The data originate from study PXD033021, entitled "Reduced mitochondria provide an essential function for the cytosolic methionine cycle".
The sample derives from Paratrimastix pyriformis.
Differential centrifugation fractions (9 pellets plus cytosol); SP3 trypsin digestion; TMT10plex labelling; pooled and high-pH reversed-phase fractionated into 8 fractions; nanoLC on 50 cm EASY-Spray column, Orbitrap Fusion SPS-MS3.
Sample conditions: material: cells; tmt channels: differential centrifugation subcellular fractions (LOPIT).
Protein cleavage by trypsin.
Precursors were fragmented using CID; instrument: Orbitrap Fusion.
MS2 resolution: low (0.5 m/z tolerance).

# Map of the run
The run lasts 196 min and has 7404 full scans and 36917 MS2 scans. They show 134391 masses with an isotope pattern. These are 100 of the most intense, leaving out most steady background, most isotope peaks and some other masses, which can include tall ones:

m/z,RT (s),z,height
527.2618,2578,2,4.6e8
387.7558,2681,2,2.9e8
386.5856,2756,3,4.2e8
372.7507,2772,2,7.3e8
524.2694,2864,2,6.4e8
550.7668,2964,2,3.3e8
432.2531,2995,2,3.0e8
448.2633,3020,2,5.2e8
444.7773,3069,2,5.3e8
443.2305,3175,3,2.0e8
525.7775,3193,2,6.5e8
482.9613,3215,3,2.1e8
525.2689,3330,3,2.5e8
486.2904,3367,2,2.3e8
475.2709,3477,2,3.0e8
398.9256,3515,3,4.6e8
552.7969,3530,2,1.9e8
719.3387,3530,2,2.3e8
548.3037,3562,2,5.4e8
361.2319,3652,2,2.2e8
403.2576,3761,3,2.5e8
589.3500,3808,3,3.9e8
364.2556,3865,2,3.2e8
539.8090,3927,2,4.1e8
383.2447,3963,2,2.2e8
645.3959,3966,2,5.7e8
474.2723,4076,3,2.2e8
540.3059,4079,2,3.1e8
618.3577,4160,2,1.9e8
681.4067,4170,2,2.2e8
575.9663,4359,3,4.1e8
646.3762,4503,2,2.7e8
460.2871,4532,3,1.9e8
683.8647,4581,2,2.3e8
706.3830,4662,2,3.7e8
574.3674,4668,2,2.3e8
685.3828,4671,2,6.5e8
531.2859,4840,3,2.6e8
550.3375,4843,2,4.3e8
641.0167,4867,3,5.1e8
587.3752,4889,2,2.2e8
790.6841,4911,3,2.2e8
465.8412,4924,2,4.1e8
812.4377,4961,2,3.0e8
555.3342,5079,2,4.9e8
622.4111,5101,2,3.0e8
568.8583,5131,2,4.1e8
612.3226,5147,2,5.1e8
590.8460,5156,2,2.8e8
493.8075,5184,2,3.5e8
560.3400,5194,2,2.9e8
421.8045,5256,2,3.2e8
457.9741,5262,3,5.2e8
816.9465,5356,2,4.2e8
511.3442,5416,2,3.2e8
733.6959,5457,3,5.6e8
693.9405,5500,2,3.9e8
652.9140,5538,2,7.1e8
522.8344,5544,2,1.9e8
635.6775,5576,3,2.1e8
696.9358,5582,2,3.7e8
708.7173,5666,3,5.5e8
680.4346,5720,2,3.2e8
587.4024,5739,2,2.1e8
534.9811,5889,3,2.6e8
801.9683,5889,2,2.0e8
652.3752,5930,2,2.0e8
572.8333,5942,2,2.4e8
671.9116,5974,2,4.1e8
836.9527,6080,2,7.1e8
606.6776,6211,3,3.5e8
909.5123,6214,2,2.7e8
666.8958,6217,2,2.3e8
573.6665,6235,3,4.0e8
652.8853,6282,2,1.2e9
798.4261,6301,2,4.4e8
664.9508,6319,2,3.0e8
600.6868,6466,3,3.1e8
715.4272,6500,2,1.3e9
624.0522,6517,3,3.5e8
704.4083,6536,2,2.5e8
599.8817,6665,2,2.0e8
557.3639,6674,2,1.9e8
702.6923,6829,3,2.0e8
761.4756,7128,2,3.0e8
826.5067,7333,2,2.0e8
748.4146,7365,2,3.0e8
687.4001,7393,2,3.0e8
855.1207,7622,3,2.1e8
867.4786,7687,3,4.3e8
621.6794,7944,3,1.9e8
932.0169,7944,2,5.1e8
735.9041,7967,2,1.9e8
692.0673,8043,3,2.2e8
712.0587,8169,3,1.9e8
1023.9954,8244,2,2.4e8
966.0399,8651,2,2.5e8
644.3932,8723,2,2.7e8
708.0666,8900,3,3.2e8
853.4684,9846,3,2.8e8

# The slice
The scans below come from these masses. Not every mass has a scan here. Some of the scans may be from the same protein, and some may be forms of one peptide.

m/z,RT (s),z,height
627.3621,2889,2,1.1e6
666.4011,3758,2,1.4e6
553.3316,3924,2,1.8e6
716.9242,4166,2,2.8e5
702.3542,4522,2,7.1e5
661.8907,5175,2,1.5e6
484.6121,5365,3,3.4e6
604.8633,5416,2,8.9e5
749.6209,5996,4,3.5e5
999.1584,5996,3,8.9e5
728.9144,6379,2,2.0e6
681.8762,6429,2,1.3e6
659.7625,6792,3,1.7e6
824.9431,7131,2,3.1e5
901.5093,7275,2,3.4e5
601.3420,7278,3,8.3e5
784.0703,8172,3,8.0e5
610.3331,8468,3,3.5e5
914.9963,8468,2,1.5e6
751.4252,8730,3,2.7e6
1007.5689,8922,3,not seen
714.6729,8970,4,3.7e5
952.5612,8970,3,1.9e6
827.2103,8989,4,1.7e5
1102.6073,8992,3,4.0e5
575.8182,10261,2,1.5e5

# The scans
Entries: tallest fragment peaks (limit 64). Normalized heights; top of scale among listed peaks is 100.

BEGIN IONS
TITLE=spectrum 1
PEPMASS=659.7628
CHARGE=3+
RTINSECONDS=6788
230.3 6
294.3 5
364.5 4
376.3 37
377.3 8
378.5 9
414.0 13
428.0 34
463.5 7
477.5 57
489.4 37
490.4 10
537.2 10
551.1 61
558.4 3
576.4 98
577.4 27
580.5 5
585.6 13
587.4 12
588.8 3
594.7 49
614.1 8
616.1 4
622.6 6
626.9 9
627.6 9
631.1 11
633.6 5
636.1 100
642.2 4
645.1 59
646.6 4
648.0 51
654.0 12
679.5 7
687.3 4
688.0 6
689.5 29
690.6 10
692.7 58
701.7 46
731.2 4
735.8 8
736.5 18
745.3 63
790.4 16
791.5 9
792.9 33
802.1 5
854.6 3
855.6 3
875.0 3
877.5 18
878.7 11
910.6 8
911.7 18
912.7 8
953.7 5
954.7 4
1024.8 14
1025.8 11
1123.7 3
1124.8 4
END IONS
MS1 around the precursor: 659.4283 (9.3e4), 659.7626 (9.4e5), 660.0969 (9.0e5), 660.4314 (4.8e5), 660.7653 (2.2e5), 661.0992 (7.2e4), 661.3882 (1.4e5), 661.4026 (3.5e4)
Peak assignments:
294.3 b1++
376.3 y1+
377.3 y1+ iso1
378.5 b3++
428.0 b4++
477.5 b5++
489.4 y2+
490.4 y2+ iso1
551.1 b6++
558.4 y3-H2O+
576.4 y3+
577.4 y3+ iso1
587.4 b1+
594.7 b7++
636.1 b8-H2O++
645.1 b8++
654.0 precursor-H2O+++
689.5 y4+
690.6 y4+ iso1
692.7 b9-H2O++
701.7 b9++
745.3 b10++
790.4 y5+
791.5 y5+ iso1
854.6 b4+
877.5 y6+
878.7 y6+ iso1
953.7 b5+
954.7 b5+ iso1
1024.8 y7+
1025.8 y7+ iso1
1123.7 y8+
Peptide call: (tmt)-K(tmt)PAVVFSTLSLK(tmt)
Confidence: 0.99
Could also be: none found
Protein: Uncharacterized protein (PAPYR_4690, A0ABQ8UJJ0)

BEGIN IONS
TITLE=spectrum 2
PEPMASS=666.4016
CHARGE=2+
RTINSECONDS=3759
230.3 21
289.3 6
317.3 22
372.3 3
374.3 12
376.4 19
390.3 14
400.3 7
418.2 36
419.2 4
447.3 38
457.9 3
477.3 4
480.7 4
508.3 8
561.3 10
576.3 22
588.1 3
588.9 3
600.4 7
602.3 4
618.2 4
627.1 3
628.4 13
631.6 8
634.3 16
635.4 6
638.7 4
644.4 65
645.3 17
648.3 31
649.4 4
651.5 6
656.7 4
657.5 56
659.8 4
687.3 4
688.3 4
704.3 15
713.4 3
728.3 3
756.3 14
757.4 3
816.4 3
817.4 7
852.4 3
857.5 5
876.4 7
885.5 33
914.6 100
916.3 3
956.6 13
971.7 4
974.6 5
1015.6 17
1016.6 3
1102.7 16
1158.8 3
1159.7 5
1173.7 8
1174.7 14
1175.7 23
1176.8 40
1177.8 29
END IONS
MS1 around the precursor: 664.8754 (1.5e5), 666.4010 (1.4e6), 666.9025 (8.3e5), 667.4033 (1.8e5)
Peak assignments:
289.3 a1+
317.3 b1+
376.4 y1+
390.3 a2+
418.2 b2+
419.2 b2+ iso1
447.3 y2+
457.9 y6++
508.3 y7++
576.3 y3+
600.4 a4+
628.4 b4+
657.5 precursor-H2O++
704.3 y4+
756.3 b5+
757.4 b5+ iso1
857.5 a6+
885.5 b6+
914.6 y6+
956.6 b7+
1015.6 y7+
1016.6 y7+ iso1
Peptide call: (tmt)-STPLQEAK(tmt)
Confidence: 0.99
Could also be: none found
Protein: Ubiquitin carboxyl-terminal hydrolase 7 (PAPYR_10420, A0ABQ8UAX6)

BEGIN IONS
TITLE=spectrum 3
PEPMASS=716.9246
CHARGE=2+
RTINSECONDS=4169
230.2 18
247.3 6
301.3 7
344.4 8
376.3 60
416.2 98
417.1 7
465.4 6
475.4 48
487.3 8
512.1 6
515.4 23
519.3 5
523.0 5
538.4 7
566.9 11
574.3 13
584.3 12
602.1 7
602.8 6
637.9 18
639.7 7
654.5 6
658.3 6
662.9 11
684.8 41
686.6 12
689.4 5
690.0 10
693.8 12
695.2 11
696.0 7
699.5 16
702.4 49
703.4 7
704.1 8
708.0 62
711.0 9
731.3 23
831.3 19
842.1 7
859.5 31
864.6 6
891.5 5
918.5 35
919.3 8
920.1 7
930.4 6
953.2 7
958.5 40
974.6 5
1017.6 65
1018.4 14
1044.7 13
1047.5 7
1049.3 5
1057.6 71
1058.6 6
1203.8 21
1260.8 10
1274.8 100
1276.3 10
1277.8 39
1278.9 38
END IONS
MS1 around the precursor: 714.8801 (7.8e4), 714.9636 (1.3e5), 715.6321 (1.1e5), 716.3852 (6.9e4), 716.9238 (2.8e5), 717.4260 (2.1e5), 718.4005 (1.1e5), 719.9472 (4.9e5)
Peak assignments: no ion series assigned
Peptide call: unassigned

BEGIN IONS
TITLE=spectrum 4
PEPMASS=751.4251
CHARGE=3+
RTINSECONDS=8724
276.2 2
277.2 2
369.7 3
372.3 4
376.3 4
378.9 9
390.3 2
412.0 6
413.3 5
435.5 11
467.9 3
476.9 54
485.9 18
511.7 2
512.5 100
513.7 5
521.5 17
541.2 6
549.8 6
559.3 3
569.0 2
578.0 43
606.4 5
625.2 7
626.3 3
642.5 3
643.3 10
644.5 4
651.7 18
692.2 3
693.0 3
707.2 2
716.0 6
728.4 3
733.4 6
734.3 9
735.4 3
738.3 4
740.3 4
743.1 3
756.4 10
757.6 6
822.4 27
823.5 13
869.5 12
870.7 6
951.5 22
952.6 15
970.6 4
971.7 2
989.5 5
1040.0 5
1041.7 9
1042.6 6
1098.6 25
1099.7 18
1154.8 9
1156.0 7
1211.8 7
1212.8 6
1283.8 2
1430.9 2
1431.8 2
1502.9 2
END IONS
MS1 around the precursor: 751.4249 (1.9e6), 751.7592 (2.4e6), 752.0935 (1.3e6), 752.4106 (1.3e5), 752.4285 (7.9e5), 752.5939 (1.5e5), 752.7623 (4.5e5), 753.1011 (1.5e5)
Peak assignments:
276.2 y2+
372.3 b2+
376.3 y6++
378.9 b6++
413.3 y3+
435.5 b7++
485.9 b8++
512.5 b9-H2O++
521.5 b9++
549.8 y9++
569.0 b10-H2O++
578.0 b10++
606.4 y10++
643.3 b5+
644.5 b5+ iso1
651.7 b11++ or y18+++
716.0 b12++
733.4 y6-H2O+
734.3 y6-NH3+
735.4 y6-NH3+ iso1
756.4 b6+
757.6 b6+ iso1
822.4 y7+
823.5 y7+ iso1
869.5 b7+
870.7 b7+ iso1
951.5 y8+
970.6 b8+
971.7 b8+ iso1
1041.7 b9+
1042.6 b9+ iso1
1098.6 y9+
1099.7 y9+ iso1
1154.8 b10+
1156.0 b10+ iso1
1211.8 y10+
1212.8 y10+ iso1
1283.8 b11-H2O+
1430.9 b12+
1431.8 b12+ iso1
Peptide call: (tmt)-AAPSSLITALFEAPLQHTR
Confidence: 0.99
Could also be: none found
Protein: PARP (PAPYR_2628, A0ABQ8UUE4)

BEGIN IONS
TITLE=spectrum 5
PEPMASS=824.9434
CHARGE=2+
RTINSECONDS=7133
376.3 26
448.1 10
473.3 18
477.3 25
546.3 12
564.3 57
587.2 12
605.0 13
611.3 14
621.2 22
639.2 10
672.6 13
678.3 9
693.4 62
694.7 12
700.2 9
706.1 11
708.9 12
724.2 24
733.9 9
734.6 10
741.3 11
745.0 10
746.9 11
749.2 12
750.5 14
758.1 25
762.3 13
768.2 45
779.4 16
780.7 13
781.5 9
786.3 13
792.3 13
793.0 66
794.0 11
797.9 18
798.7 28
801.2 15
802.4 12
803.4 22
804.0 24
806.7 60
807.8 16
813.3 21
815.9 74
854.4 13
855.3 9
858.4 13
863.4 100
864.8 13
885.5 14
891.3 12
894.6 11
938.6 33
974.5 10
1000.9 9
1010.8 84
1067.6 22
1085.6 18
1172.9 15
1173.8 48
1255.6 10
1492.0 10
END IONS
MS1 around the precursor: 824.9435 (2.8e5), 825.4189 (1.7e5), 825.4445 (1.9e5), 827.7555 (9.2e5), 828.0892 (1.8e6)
Peak assignments:
376.3 y1+
477.3 y2+
546.3 y3-H2O+
564.3 y3+
621.2 b6-H2O+
639.2 b6+
672.6 y10++
693.4 y4+
786.3 b7+
806.7 y5+
807.8 y5+ iso1
815.9 precursor-H2O++
863.4 y6+
938.6 b9-H2O+
1010.8 y7+
1067.6 b10-H2O+
1085.6 b10+
1173.8 y8+
1255.6 b12-H2O+
Peptide call: FGTGLYFGLESTK(tmt)
Confidence: 0.99
Could also be: none found
Protein: PARP (PAPYR_2628, A0ABQ8UUE4)

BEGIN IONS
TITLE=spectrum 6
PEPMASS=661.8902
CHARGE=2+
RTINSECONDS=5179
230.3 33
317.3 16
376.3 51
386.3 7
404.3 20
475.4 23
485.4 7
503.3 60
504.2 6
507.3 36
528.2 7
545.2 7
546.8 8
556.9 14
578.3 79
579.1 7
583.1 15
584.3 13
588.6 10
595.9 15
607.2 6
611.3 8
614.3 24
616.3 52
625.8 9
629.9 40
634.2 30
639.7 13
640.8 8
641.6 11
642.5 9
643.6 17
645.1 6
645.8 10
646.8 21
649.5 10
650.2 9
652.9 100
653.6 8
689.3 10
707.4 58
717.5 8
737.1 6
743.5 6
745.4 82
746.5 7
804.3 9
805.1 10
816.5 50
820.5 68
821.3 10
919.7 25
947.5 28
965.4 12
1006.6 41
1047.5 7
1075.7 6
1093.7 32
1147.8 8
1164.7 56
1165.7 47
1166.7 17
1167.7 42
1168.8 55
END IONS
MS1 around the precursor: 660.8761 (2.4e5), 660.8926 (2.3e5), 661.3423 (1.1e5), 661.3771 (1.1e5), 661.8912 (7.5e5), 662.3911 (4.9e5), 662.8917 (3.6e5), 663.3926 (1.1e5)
Peak assignments:
317.3 b1+
376.3 y1+
386.3 b2-H2O+
404.3 b2+
475.4 a3+
485.4 b3-H2O+
503.3 b3+
504.2 b3+ iso1
507.3 y2+
578.3 y3+
616.3 b4+
652.9 precursor-H2O++
689.3 y4-H2O+
707.4 y4+
717.5 a5+
745.4 b5+
746.5 b5+ iso1
816.5 b6+
820.5 y5+
821.3 y5+ iso1
947.5 b7+
1006.6 y7+
Peptide call: (tmt)-SSVIEAMK(tmt)
Confidence: 0.99
Could also be: none found
Protein: FPL domain-containing protein (PAPYR_1333, A0ABQ8UUV5)

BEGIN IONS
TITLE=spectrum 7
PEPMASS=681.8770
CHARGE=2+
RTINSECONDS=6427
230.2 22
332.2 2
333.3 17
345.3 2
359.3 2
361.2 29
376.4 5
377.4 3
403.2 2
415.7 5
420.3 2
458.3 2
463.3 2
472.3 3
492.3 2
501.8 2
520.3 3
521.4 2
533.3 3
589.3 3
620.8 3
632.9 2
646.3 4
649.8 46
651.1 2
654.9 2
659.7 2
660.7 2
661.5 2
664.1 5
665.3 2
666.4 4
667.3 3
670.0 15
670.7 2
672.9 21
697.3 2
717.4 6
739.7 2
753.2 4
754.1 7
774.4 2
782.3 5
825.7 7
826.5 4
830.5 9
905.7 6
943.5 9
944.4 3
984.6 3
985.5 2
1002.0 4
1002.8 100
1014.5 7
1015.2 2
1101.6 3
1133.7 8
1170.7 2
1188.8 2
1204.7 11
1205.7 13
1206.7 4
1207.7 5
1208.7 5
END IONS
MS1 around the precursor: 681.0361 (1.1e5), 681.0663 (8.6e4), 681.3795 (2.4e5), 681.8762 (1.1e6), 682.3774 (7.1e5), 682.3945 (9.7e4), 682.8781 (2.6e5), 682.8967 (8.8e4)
Peak assignments:
333.3 a1+
361.2 b1+
420.3 y4+
458.3 b2+
501.8 y9++
533.3 y5+
589.3 b3+
646.3 y6+
672.9 precursor-H2O++
717.4 b4+
774.4 y7+
830.5 b5+
905.7 y8+
943.5 b6+
944.4 b6+ iso1
984.6 y9-H2O+
1002.8 y9+
1014.5 b7+
1101.6 b8+
1170.7 b9-H2O+
1188.8 b9+
Peptide call: (tmt)-MPMQLLASSR
Confidence: 0.99
Could also be: none found
Protein: Aladin (PAPYR_3242, A0ABQ8UN41)

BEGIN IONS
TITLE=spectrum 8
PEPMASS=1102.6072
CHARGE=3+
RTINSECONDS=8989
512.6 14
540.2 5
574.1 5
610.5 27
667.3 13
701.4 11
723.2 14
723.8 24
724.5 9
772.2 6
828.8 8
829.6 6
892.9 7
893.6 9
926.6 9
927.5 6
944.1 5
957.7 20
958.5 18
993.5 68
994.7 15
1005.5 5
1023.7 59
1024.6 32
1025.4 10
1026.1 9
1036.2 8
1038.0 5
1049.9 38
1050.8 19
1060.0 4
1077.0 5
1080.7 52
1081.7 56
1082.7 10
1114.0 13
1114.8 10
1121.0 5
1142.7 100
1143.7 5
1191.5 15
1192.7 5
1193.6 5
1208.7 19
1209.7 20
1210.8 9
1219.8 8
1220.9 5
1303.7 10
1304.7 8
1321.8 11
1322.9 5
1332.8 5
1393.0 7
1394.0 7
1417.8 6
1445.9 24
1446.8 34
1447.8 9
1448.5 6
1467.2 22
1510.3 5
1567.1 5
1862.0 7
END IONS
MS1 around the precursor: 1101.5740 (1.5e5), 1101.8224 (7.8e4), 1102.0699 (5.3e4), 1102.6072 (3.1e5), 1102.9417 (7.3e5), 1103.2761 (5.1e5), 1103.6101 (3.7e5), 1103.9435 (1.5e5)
Peak assignments:
512.6 y11++
610.5 b9++
667.3 b10++
701.4 y7+
723.8 b11++
772.2 b12++
828.8 b13++
926.6 y10+
927.5 y10+ iso1
957.7 b7+ or b15++
993.5 b16++
1023.7 y11+
1024.6 y11+ iso1
1049.9 b17++
1080.7 y12+
1114.0 b18++
1208.7 y13+
1219.8 b9+
1220.9 b9+ iso1
1321.8 y14+
1332.8 b10+
1393.0 y15+
1394.0 y15+ iso1
1417.8 a11+
1445.9 b11+
Peptide call: (tmt)-STRPNATFDLLPIEEAIQGPPGAGGLVSLR
Confidence: 0.99
Could also be: none found
Protein: Aladin (PAPYR_3242, A0ABQ8UN41)

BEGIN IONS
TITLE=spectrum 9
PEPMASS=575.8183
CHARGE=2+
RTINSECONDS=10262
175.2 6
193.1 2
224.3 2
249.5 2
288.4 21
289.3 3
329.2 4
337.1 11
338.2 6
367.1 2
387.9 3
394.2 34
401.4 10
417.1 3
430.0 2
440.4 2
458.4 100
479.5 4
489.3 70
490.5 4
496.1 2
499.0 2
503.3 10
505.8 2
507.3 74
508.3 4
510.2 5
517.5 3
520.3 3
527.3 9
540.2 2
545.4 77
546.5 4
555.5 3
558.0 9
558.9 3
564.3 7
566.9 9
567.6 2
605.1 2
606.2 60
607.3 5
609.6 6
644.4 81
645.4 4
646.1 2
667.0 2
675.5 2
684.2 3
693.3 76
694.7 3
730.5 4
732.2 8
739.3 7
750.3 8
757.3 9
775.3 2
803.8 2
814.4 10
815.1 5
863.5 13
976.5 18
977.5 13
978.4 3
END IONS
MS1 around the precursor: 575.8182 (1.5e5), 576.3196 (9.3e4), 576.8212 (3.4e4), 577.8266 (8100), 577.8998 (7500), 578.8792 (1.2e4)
Peak assignments:
175.2 y1+
288.4 y2+
337.1 b2+
394.2 b3+
401.4 y3+
458.4 y4+
489.3 y9++ or b4-H2O+
507.3 b4+
508.3 b4+ iso1
527.3 y5-H2O+
545.4 y5+
546.5 y5+ iso1
566.9 precursor-H2O++
606.2 b5+
607.3 b5+ iso1
644.4 y6+
645.4 y6+ iso1
693.3 b6+
732.2 b7-H2O+
750.3 b7+
757.3 y7+
814.4 y8+
863.5 b8+
976.5 b9+
Peptide call: (ac)-MYGLVSGLLR
Confidence: 0.99
Could also be: none found
Protein: ADP-ribosylation factor-related protein 1 (PAPYR_2147, A0ABQ8UW22)

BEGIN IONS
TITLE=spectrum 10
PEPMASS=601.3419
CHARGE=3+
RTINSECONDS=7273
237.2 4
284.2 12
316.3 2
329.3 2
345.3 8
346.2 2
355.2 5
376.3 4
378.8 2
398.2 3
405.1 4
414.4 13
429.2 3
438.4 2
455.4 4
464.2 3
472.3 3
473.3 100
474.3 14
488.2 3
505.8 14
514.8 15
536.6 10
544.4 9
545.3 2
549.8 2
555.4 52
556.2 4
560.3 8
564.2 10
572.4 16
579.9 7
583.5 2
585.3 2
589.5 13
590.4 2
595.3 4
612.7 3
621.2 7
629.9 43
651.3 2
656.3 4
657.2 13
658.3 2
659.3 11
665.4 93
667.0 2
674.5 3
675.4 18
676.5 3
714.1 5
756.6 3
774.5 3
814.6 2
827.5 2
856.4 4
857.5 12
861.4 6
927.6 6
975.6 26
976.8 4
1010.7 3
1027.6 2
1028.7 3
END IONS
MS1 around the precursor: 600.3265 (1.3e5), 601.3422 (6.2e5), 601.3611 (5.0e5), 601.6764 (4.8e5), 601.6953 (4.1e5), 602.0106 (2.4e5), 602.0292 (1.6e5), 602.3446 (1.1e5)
Peak assignments:
237.2 y2++
376.3 y1+
414.4 y6++
473.3 y2+
474.3 y2+ iso1
488.2 b6++
536.6 b7++ or y8-NH3++
544.4 y3+
545.3 y3+ iso1
572.4 b8++
585.3 b3+
629.9 b9++
659.3 y4+
665.4 b10++
827.5 y6+
861.4 b5+
975.6 b6+
Peptide call: (tmt)-LLEEFNPADAPK(tmt)
Confidence: 0.99
Could also be: none found
Protein: Ubiquitin carboxyl-terminal hydrolase 7 (PAPYR_10420, A0ABQ8UAX6)

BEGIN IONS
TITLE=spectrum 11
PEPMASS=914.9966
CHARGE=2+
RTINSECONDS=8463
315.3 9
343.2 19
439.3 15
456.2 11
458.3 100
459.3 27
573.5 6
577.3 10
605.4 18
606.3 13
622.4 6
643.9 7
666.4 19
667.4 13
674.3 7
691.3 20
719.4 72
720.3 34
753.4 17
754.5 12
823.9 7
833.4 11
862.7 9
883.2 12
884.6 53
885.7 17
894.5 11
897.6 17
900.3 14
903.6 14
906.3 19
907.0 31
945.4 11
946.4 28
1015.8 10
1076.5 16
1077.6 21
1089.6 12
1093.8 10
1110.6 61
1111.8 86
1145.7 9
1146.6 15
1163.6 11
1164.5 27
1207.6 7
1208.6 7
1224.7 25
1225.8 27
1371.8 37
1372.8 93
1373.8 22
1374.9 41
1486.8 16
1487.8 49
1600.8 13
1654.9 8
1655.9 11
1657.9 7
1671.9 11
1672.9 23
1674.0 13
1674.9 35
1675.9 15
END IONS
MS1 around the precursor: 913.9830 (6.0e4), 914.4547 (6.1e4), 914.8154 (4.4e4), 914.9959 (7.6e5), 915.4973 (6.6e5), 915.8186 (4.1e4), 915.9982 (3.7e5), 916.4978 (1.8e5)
Peak assignments:
315.3 a1+
343.2 b1+
439.3 y4-NH3+
456.2 y4+
458.3 b2+
459.3 b2+ iso1
577.3 a3+
605.4 b3+
666.4 y6+
719.4 b4+
720.3 b4+ iso1
753.4 y7+
884.6 y8+
885.7 y8+ iso1
906.3 precursor-H2O++
945.4 b6+
1076.5 b7+
1110.6 y10+
1146.6 b8-NH3+
1163.6 b8+
1207.6 y11-NH3+
1224.7 y11+
1371.8 y12+
1373.8 b10+
1486.8 y13+
1654.9 b13+
Peptide call: (tmt)-LDFNPEMSPLPALR
Confidence: 0.99
Could also be: none found
Protein: Uncharacterized protein (PAPYR_4690, A0ABQ8UJJ0)

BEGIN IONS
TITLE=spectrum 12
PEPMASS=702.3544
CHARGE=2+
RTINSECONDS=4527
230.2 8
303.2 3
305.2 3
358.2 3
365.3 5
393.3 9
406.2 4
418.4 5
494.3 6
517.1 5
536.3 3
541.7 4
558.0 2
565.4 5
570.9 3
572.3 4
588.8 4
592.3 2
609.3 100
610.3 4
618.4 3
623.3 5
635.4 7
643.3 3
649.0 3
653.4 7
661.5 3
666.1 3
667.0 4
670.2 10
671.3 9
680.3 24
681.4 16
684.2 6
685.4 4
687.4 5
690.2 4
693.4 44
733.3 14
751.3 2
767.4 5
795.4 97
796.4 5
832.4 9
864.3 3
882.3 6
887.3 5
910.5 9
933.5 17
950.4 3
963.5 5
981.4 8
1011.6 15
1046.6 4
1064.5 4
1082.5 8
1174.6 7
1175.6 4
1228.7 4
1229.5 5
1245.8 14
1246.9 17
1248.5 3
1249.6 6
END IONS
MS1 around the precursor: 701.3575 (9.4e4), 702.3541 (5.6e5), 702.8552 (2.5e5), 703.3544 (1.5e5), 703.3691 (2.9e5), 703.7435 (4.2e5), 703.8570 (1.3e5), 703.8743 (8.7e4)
Peak assignments:
365.3 a1+
393.3 b1+
406.2 y3-NH3+
494.3 b2+
609.3 y5+ or b3+
693.4 precursor-H2O++
795.4 y7+
796.4 y7+ iso1
864.3 b6-H2O+
882.3 b6+
910.5 y8+
963.5 b7-H2O+
981.4 b7+
1011.6 y9+
1064.5 b8-H2O+
1082.5 b8+
1229.5 b9+
Peptide call: (tmt)-YTDGESVTFR
Confidence: 0.99
Could also be: none found
Protein: DNA double-strand break repair Rad50 ATPase (PAPYR_8031, A0ABQ8UBH2)

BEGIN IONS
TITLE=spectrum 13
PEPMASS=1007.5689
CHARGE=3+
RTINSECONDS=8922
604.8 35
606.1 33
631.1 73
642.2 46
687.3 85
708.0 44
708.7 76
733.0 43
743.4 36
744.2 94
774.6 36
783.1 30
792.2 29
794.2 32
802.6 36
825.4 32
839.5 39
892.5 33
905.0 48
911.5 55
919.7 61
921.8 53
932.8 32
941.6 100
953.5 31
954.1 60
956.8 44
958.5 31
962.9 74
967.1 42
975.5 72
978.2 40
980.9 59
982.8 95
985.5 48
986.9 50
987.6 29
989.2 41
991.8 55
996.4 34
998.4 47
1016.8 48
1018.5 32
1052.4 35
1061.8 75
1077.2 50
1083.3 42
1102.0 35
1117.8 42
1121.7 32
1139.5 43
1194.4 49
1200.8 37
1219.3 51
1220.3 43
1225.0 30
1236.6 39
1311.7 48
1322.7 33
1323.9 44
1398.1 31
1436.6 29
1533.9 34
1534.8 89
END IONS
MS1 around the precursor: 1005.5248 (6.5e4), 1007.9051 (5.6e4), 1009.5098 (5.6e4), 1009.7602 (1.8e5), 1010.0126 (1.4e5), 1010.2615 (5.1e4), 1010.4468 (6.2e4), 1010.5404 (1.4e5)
Peak assignments:
744.2 b12++
774.6 y7+
792.2 b13++
1322.7 b25++
1436.6 y13+
1533.9 y14+
Peptide call: (tmt)-LDAILSHPALLLPPDSYAEGGGGAVK(tmt) as its M+1 isotope
Confidence: 0.60
Could also be: none of these (prob. 0.40)
Protein: FPL domain-containing protein (PAPYR_1333, A0ABQ8UUV5), if the peptide is right

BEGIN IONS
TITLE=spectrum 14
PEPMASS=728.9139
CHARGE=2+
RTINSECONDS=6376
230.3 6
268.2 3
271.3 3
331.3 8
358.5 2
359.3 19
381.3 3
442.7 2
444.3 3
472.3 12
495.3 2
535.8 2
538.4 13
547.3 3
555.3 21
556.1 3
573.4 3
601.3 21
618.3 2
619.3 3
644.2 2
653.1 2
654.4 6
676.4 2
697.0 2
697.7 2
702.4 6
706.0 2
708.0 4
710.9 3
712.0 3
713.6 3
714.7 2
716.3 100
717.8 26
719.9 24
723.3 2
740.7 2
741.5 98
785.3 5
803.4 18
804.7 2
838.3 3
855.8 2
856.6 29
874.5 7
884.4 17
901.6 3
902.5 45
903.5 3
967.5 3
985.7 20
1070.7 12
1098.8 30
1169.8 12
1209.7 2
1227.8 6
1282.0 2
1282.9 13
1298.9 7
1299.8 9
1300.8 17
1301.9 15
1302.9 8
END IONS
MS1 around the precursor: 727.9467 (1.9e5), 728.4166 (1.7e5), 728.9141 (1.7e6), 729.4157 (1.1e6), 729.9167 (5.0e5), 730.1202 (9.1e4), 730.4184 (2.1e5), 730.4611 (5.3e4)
Peak assignments:
271.3 y2-NH3+
331.3 a1+
359.3 b1+
444.3 a2+
472.3 b2+
538.4 y5-NH3+
555.3 y5+
573.4 a3+
601.3 b3+
654.4 y6+
716.3 b4+
719.9 precursor-H2O++
741.5 y7+
785.3 b5-H2O+
803.4 b5+
856.6 y8+
874.5 a6+
884.4 b6-H2O+
902.5 b6+
903.5 b6+ iso1
967.5 y9-H2O+
985.7 y9+
1070.7 b8+
1098.8 y10+
1169.8 b9+
1282.9 b10+
Peptide call: (tmt)-ELEDSVPAVLR
Confidence: 0.99
Could also be: none found
Protein: Rho-GAP domain-containing protein (PAPYR_6934, A0ABQ8UE87)

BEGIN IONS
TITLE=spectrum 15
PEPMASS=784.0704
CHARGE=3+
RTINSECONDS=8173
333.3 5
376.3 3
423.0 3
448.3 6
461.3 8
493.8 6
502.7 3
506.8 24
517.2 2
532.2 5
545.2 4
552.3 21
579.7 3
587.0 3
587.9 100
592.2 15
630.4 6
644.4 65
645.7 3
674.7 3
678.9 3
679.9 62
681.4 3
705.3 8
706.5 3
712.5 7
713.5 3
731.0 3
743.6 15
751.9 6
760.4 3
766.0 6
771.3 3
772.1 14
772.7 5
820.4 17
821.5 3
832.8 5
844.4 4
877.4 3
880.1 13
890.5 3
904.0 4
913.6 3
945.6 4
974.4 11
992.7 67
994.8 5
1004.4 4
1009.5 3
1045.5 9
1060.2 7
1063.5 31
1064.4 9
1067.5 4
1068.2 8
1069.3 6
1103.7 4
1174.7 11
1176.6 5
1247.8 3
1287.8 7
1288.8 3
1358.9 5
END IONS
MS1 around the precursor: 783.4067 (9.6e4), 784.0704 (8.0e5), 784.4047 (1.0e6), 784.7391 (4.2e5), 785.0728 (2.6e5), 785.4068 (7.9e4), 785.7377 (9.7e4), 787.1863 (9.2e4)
Peak assignments:
333.3 y3+
461.3 y4+
517.2 b3+
532.2 y10++
552.3 b8++
587.9 b9++
592.2 y5+
630.4 b4+
644.4 b10++
679.9 b11++
705.3 y6+
743.6 b5+
766.0 b13++
820.4 y7+
821.5 y7+ iso1
877.4 y8+
880.1 b15++
945.6 b16++
974.4 y9-H2O+
992.7 y9+
1045.5 y10-H2O+
1060.2 b18++
1063.5 y10+
1064.4 y10+ iso1
1103.7 b8+
1174.7 b9+
1176.6 y11+
1247.8 y12+
1287.8 b10+
1288.8 b10+ iso1
Peptide call: (tmt)-ESALLTC(cam)VALAN(deam)GDLMQTGR
Confidence: 0.98
Could also be: none found
Protein: Uncharacterized protein (PAPYR_4690, A0ABQ8UJJ0)

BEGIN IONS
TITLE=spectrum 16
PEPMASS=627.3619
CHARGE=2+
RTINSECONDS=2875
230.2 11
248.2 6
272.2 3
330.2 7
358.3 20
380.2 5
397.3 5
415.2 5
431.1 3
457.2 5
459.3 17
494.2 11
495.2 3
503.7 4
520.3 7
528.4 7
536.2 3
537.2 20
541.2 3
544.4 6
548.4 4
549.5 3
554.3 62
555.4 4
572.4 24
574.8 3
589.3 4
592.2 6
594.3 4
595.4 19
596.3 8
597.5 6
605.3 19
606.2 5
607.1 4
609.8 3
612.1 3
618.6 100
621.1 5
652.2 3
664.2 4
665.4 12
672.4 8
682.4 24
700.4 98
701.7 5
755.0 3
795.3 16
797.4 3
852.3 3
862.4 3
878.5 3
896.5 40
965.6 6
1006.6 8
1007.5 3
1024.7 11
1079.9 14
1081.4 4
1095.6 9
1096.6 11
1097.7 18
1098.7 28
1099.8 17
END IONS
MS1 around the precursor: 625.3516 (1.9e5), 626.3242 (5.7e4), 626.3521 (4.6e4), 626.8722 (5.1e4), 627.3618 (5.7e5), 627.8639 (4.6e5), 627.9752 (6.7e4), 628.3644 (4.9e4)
Peak assignments:
272.2 y2-NH3+
330.2 a1+
358.3 b1+
457.2 y4+
459.3 b2+
537.2 y5-NH3+
544.4 a3+
554.3 y5+
572.4 b3+
618.6 precursor-H2O++
665.4 y6-NH3+
682.4 y6+
700.4 b4+
795.3 y7+
797.4 b5+
878.5 y8-H2O+
896.5 y8+
965.6 b7+
Peptide call: (tmt)-QTIQPPANR
Confidence: 0.99
Could also be: none found
Protein: PARP (PAPYR_2628, A0ABQ8UUE4)

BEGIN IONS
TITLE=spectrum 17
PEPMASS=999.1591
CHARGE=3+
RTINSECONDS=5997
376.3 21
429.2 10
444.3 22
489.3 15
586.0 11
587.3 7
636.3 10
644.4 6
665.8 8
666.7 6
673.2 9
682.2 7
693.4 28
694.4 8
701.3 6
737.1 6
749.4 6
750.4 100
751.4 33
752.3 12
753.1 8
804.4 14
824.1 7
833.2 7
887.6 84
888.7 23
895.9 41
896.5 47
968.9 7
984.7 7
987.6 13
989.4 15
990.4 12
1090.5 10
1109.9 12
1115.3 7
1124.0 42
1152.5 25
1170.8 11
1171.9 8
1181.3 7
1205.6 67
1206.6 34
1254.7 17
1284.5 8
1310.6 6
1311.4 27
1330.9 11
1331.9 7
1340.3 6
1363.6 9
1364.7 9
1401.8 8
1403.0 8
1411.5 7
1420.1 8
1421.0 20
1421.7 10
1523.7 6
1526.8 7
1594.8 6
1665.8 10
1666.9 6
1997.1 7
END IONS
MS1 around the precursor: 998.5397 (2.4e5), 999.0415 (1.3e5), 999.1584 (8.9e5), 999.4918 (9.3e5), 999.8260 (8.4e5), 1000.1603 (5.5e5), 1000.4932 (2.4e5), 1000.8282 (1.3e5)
Peak assignments:
376.3 y1+
429.2 b2+
444.3 y6++
489.3 y2+
586.0 y9++
587.3 b4+
636.3 y3+
644.4 b5+
665.8 y10++
673.2 b12-H2O++
682.2 b12++
693.4 y4+
694.4 y4+ iso1
701.3 y11++
737.1 y12++
750.4 y5+
751.4 y5+ iso1
804.4 b6+
887.6 y6+
888.7 y6+ iso1
895.9 y15++
989.4 b8+ or b18-H2O++
1090.5 b9+
1124.0 b20++
1152.5 b21++
1170.8 y9+
1171.9 y9+ iso1
1205.6 b10+
1206.6 b10+ iso1
1284.5 y23++
1310.6 b24++
1330.9 y10+
1331.9 y10+ iso1
1363.6 b12+
1364.7 b12+ iso1
1401.8 y11+
1403.0 y11+ iso1
1523.7 b13+
1594.8 b14+
1665.8 b15+
1666.9 b15+ iso1
Peptide call: (tmt)-AQGTGC(cam)GQTDGTC(cam)AAC(cam)GILHGGFIK(tmt)
Confidence: 0.99
Could also be: none found
Protein: PARP (PAPYR_2628, A0ABQ8UUE4)

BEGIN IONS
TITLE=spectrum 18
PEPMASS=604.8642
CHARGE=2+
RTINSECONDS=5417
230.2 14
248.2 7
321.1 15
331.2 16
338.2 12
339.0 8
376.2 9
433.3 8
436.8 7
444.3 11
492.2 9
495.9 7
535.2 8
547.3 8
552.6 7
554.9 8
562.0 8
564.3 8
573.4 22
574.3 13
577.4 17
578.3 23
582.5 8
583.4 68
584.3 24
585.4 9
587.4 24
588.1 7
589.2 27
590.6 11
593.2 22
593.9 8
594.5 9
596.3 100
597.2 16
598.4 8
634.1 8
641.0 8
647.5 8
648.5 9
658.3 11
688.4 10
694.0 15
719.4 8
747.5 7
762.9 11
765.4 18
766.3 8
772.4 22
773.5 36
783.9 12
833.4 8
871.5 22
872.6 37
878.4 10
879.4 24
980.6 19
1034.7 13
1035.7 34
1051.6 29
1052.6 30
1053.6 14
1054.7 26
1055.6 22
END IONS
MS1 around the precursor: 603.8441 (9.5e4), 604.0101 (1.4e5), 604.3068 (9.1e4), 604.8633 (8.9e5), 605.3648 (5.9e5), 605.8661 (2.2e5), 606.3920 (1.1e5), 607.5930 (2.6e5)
Peak assignments:
321.1 y2-NH3+
331.2 b1+
338.2 y2+
444.3 b2+
596.3 precursor-H2O++
647.5 y5-NH3+
658.3 b4+
747.5 y6-H2O+
765.4 y6+
766.3 y6+ iso1
772.4 b5+
871.5 b6+
878.4 y7+
1034.7 b7+
Peptide call: (tmt)-TLTLNVYR
Confidence: 0.80
Could also be: none of these (prob. 0.20)
Protein: FPL domain-containing protein (PAPYR_1333, A0ABQ8UUV5), if the peptide is right

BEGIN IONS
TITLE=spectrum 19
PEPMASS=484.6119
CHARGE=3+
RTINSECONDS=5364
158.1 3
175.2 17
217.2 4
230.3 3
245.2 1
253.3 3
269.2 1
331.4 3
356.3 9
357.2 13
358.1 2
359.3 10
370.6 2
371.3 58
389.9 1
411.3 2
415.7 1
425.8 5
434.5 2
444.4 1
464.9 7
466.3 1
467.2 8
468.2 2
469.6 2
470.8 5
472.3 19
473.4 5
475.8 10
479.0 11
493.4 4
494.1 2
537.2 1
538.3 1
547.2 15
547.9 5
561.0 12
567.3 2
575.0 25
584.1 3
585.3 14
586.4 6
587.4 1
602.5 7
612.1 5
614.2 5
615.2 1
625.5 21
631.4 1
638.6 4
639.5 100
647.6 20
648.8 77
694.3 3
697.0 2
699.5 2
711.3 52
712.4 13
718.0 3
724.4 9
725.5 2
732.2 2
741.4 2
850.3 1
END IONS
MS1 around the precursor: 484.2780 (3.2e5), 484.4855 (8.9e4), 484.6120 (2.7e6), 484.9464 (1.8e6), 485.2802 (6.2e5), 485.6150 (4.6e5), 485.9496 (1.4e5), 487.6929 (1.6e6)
Peak assignments:
158.1 y1-NH3+
175.2 y1+
356.3 y5++
359.3 b1+
371.3 b4++
467.2 y3+
468.2 y3+ iso1
472.3 b2+
473.4 b2+ iso1
479.0 precursor-H2O+++
493.4 b6++
547.2 y8++
575.0 b7++
585.3 b3+
586.4 b3+ iso1
614.2 y4+
615.2 y4+ iso1
639.5 b8++
694.3 y5-NH3+
711.3 y5+
712.4 y5+ iso1
724.4 b4-NH3+
725.5 b4-NH3+ iso1
741.4 b4+
Peptide call: (tmt)-ELLRPFYER
Confidence: 0.99
Could also be: none found
Protein: Uncharacterized protein (PAPYR_4690, A0ABQ8UJJ0)

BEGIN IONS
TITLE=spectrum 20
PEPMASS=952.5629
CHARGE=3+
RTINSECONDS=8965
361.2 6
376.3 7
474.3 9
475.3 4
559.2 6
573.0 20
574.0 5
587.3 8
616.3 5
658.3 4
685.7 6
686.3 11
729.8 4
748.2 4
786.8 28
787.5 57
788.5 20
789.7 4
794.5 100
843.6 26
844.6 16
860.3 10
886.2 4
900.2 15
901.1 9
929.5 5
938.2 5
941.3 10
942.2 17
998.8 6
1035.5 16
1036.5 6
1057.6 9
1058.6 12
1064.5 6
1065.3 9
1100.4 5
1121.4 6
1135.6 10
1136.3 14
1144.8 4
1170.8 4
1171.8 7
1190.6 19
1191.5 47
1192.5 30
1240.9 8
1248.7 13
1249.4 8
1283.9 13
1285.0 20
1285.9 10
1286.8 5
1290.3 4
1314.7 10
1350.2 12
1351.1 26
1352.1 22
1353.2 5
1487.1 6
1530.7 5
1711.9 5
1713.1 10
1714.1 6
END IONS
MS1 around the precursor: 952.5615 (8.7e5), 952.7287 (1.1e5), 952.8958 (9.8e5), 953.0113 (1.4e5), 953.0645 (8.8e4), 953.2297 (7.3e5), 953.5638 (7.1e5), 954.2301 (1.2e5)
Peak assignments:
361.2 b1+
474.3 b2+
573.0 b6++
587.3 b3+
616.3 y6+
658.3 b4+
686.3 b8++
787.5 b5+
788.5 b5+ iso1
843.6 y8+
844.6 y8+ iso1
900.2 b12++
1035.5 y17++
1057.6 y10+
1135.6 y19++
1144.8 b6+
1170.8 y11+
1191.5 y20++ or b18-NH3++
1248.7 y21++
1283.9 y12+
1285.0 b20++
1711.9 y16+
Peptide call: (tmt)-MLIAEK(tmt)PESDLLTLNLGTVALR
Confidence: 0.99
Could also be: none found
Protein: Uncharacterized protein (PAPYR_4690, A0ABQ8UJJ0)

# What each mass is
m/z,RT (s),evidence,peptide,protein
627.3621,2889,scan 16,(tmt)-QTIQPPANR,PARP (A0ABQ8UUE4)
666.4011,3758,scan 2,(tmt)-STPLQEAK(tmt),Ubiquitin carboxyl-terminal hydrolase 7 (A0ABQ8UAX6)
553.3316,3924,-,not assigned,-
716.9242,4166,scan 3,not assigned,-
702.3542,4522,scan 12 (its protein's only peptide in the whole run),(tmt)-YTDGESVTFR,DNA double-strand break repair Rad50 ATPase (A0ABQ8UBH2) (rests on one peptide)
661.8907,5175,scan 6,(tmt)-SSVIEAMK(tmt),FPL domain-containing protein (A0ABQ8UUV5)
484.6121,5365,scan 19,(tmt)-ELLRPFYER,Uncharacterized protein (A0ABQ8UJJ0)
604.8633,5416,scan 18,(tmt)-TLTLNVYR (uncertain),"FPL domain-containing protein (A0ABQ8UUV5), if the peptide is right"
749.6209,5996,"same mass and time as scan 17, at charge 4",(tmt)-AQGTGC(cam)GQTDGTC(cam)AAC(cam)GILHGGFIK(tmt),PARP (A0ABQ8UUE4)
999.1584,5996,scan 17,(tmt)-AQGTGC(cam)GQTDGTC(cam)AAC(cam)GILHGGFIK(tmt),PARP (A0ABQ8UUE4)
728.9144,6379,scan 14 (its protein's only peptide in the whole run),(tmt)-ELEDSVPAVLR,Rho-GAP domain-containing protein (A0ABQ8UE87) (rests on one peptide)
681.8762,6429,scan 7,(tmt)-MPMQLLASSR,Aladin (A0ABQ8UN41)
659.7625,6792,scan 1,(tmt)-K(tmt)PAVVFSTLSLK(tmt),Uncharacterized protein (A0ABQ8UJJ0)
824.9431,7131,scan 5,FGTGLYFGLESTK(tmt),PARP (A0ABQ8UUE4)
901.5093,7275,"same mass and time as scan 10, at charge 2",(tmt)-LLEEFNPADAPK(tmt),Ubiquitin carboxyl-terminal hydrolase 7 (A0ABQ8UAX6)
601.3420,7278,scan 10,(tmt)-LLEEFNPADAPK(tmt),Ubiquitin carboxyl-terminal hydrolase 7 (A0ABQ8UAX6)
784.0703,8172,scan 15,(tmt)-ESALLTC(cam)VALAN(deam)GDLMQTGR,Uncharacterized protein (A0ABQ8UJJ0)
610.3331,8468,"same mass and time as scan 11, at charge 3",(tmt)-LDFNPEMSPLPALR,Uncharacterized protein (A0ABQ8UJJ0)
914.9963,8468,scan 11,(tmt)-LDFNPEMSPLPALR,Uncharacterized protein (A0ABQ8UJJ0)
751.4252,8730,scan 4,(tmt)-AAPSSLITALFEAPLQHTR,PARP (A0ABQ8UUE4)
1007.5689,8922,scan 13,(tmt)-LDAILSHPALLLPPDSYAEGGGGAVK(tmt) as its M+1 isotope (uncertain),"FPL domain-containing protein (A0ABQ8UUV5), if the peptide is right"
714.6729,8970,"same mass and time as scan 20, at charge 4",(tmt)-MLIAEK(tmt)PESDLLTLNLGTVALR,Uncharacterized protein (A0ABQ8UJJ0)
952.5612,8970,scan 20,(tmt)-MLIAEK(tmt)PESDLLTLNLGTVALR,Uncharacterized protein (A0ABQ8UJJ0)
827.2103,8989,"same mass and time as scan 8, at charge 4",(tmt)-STRPNATFDLLPIEEAIQGPPGAGGLVSLR,Aladin (A0ABQ8UN41)
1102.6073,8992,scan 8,(tmt)-STRPNATFDLLPIEEAIQGPPGAGGLVSLR,Aladin (A0ABQ8UN41)
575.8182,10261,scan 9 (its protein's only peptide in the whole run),(ac)-MYGLVSGLLR,ADP-ribosylation factor-related protein 1 (A0ABQ8UW22) (rests on one peptide)

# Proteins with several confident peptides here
- Scans 1, 11, 15, 19 and 20: 5 peptides of Uncharacterized protein (PAPYR_4690, A0ABQ8UJJ0). These scans cover residues 267-278, 340-348, 379-400, 429-448 and 461-474 of its 694 residues.
- Scans 2 and 10: 2 peptides of Ubiquitin carboxyl-terminal hydrolase 7 (PAPYR_10420, A0ABQ8UAX6). These scans cover residues 1212-1219 and 1569-1580 of its 1661 residues.
- Scans 4, 5, 16 and 17: 4 peptides of PARP (PAPYR_2628, A0ABQ8UUE4). These scans cover residues 114-132, 207-215, 234-258 and 271-283 of its 479 residues.
- Scans 7 and 8: 2 peptides of Aladin (PAPYR_3242, A0ABQ8UN41). These scans cover residues 99-108 and 741-770 of its 801 residues.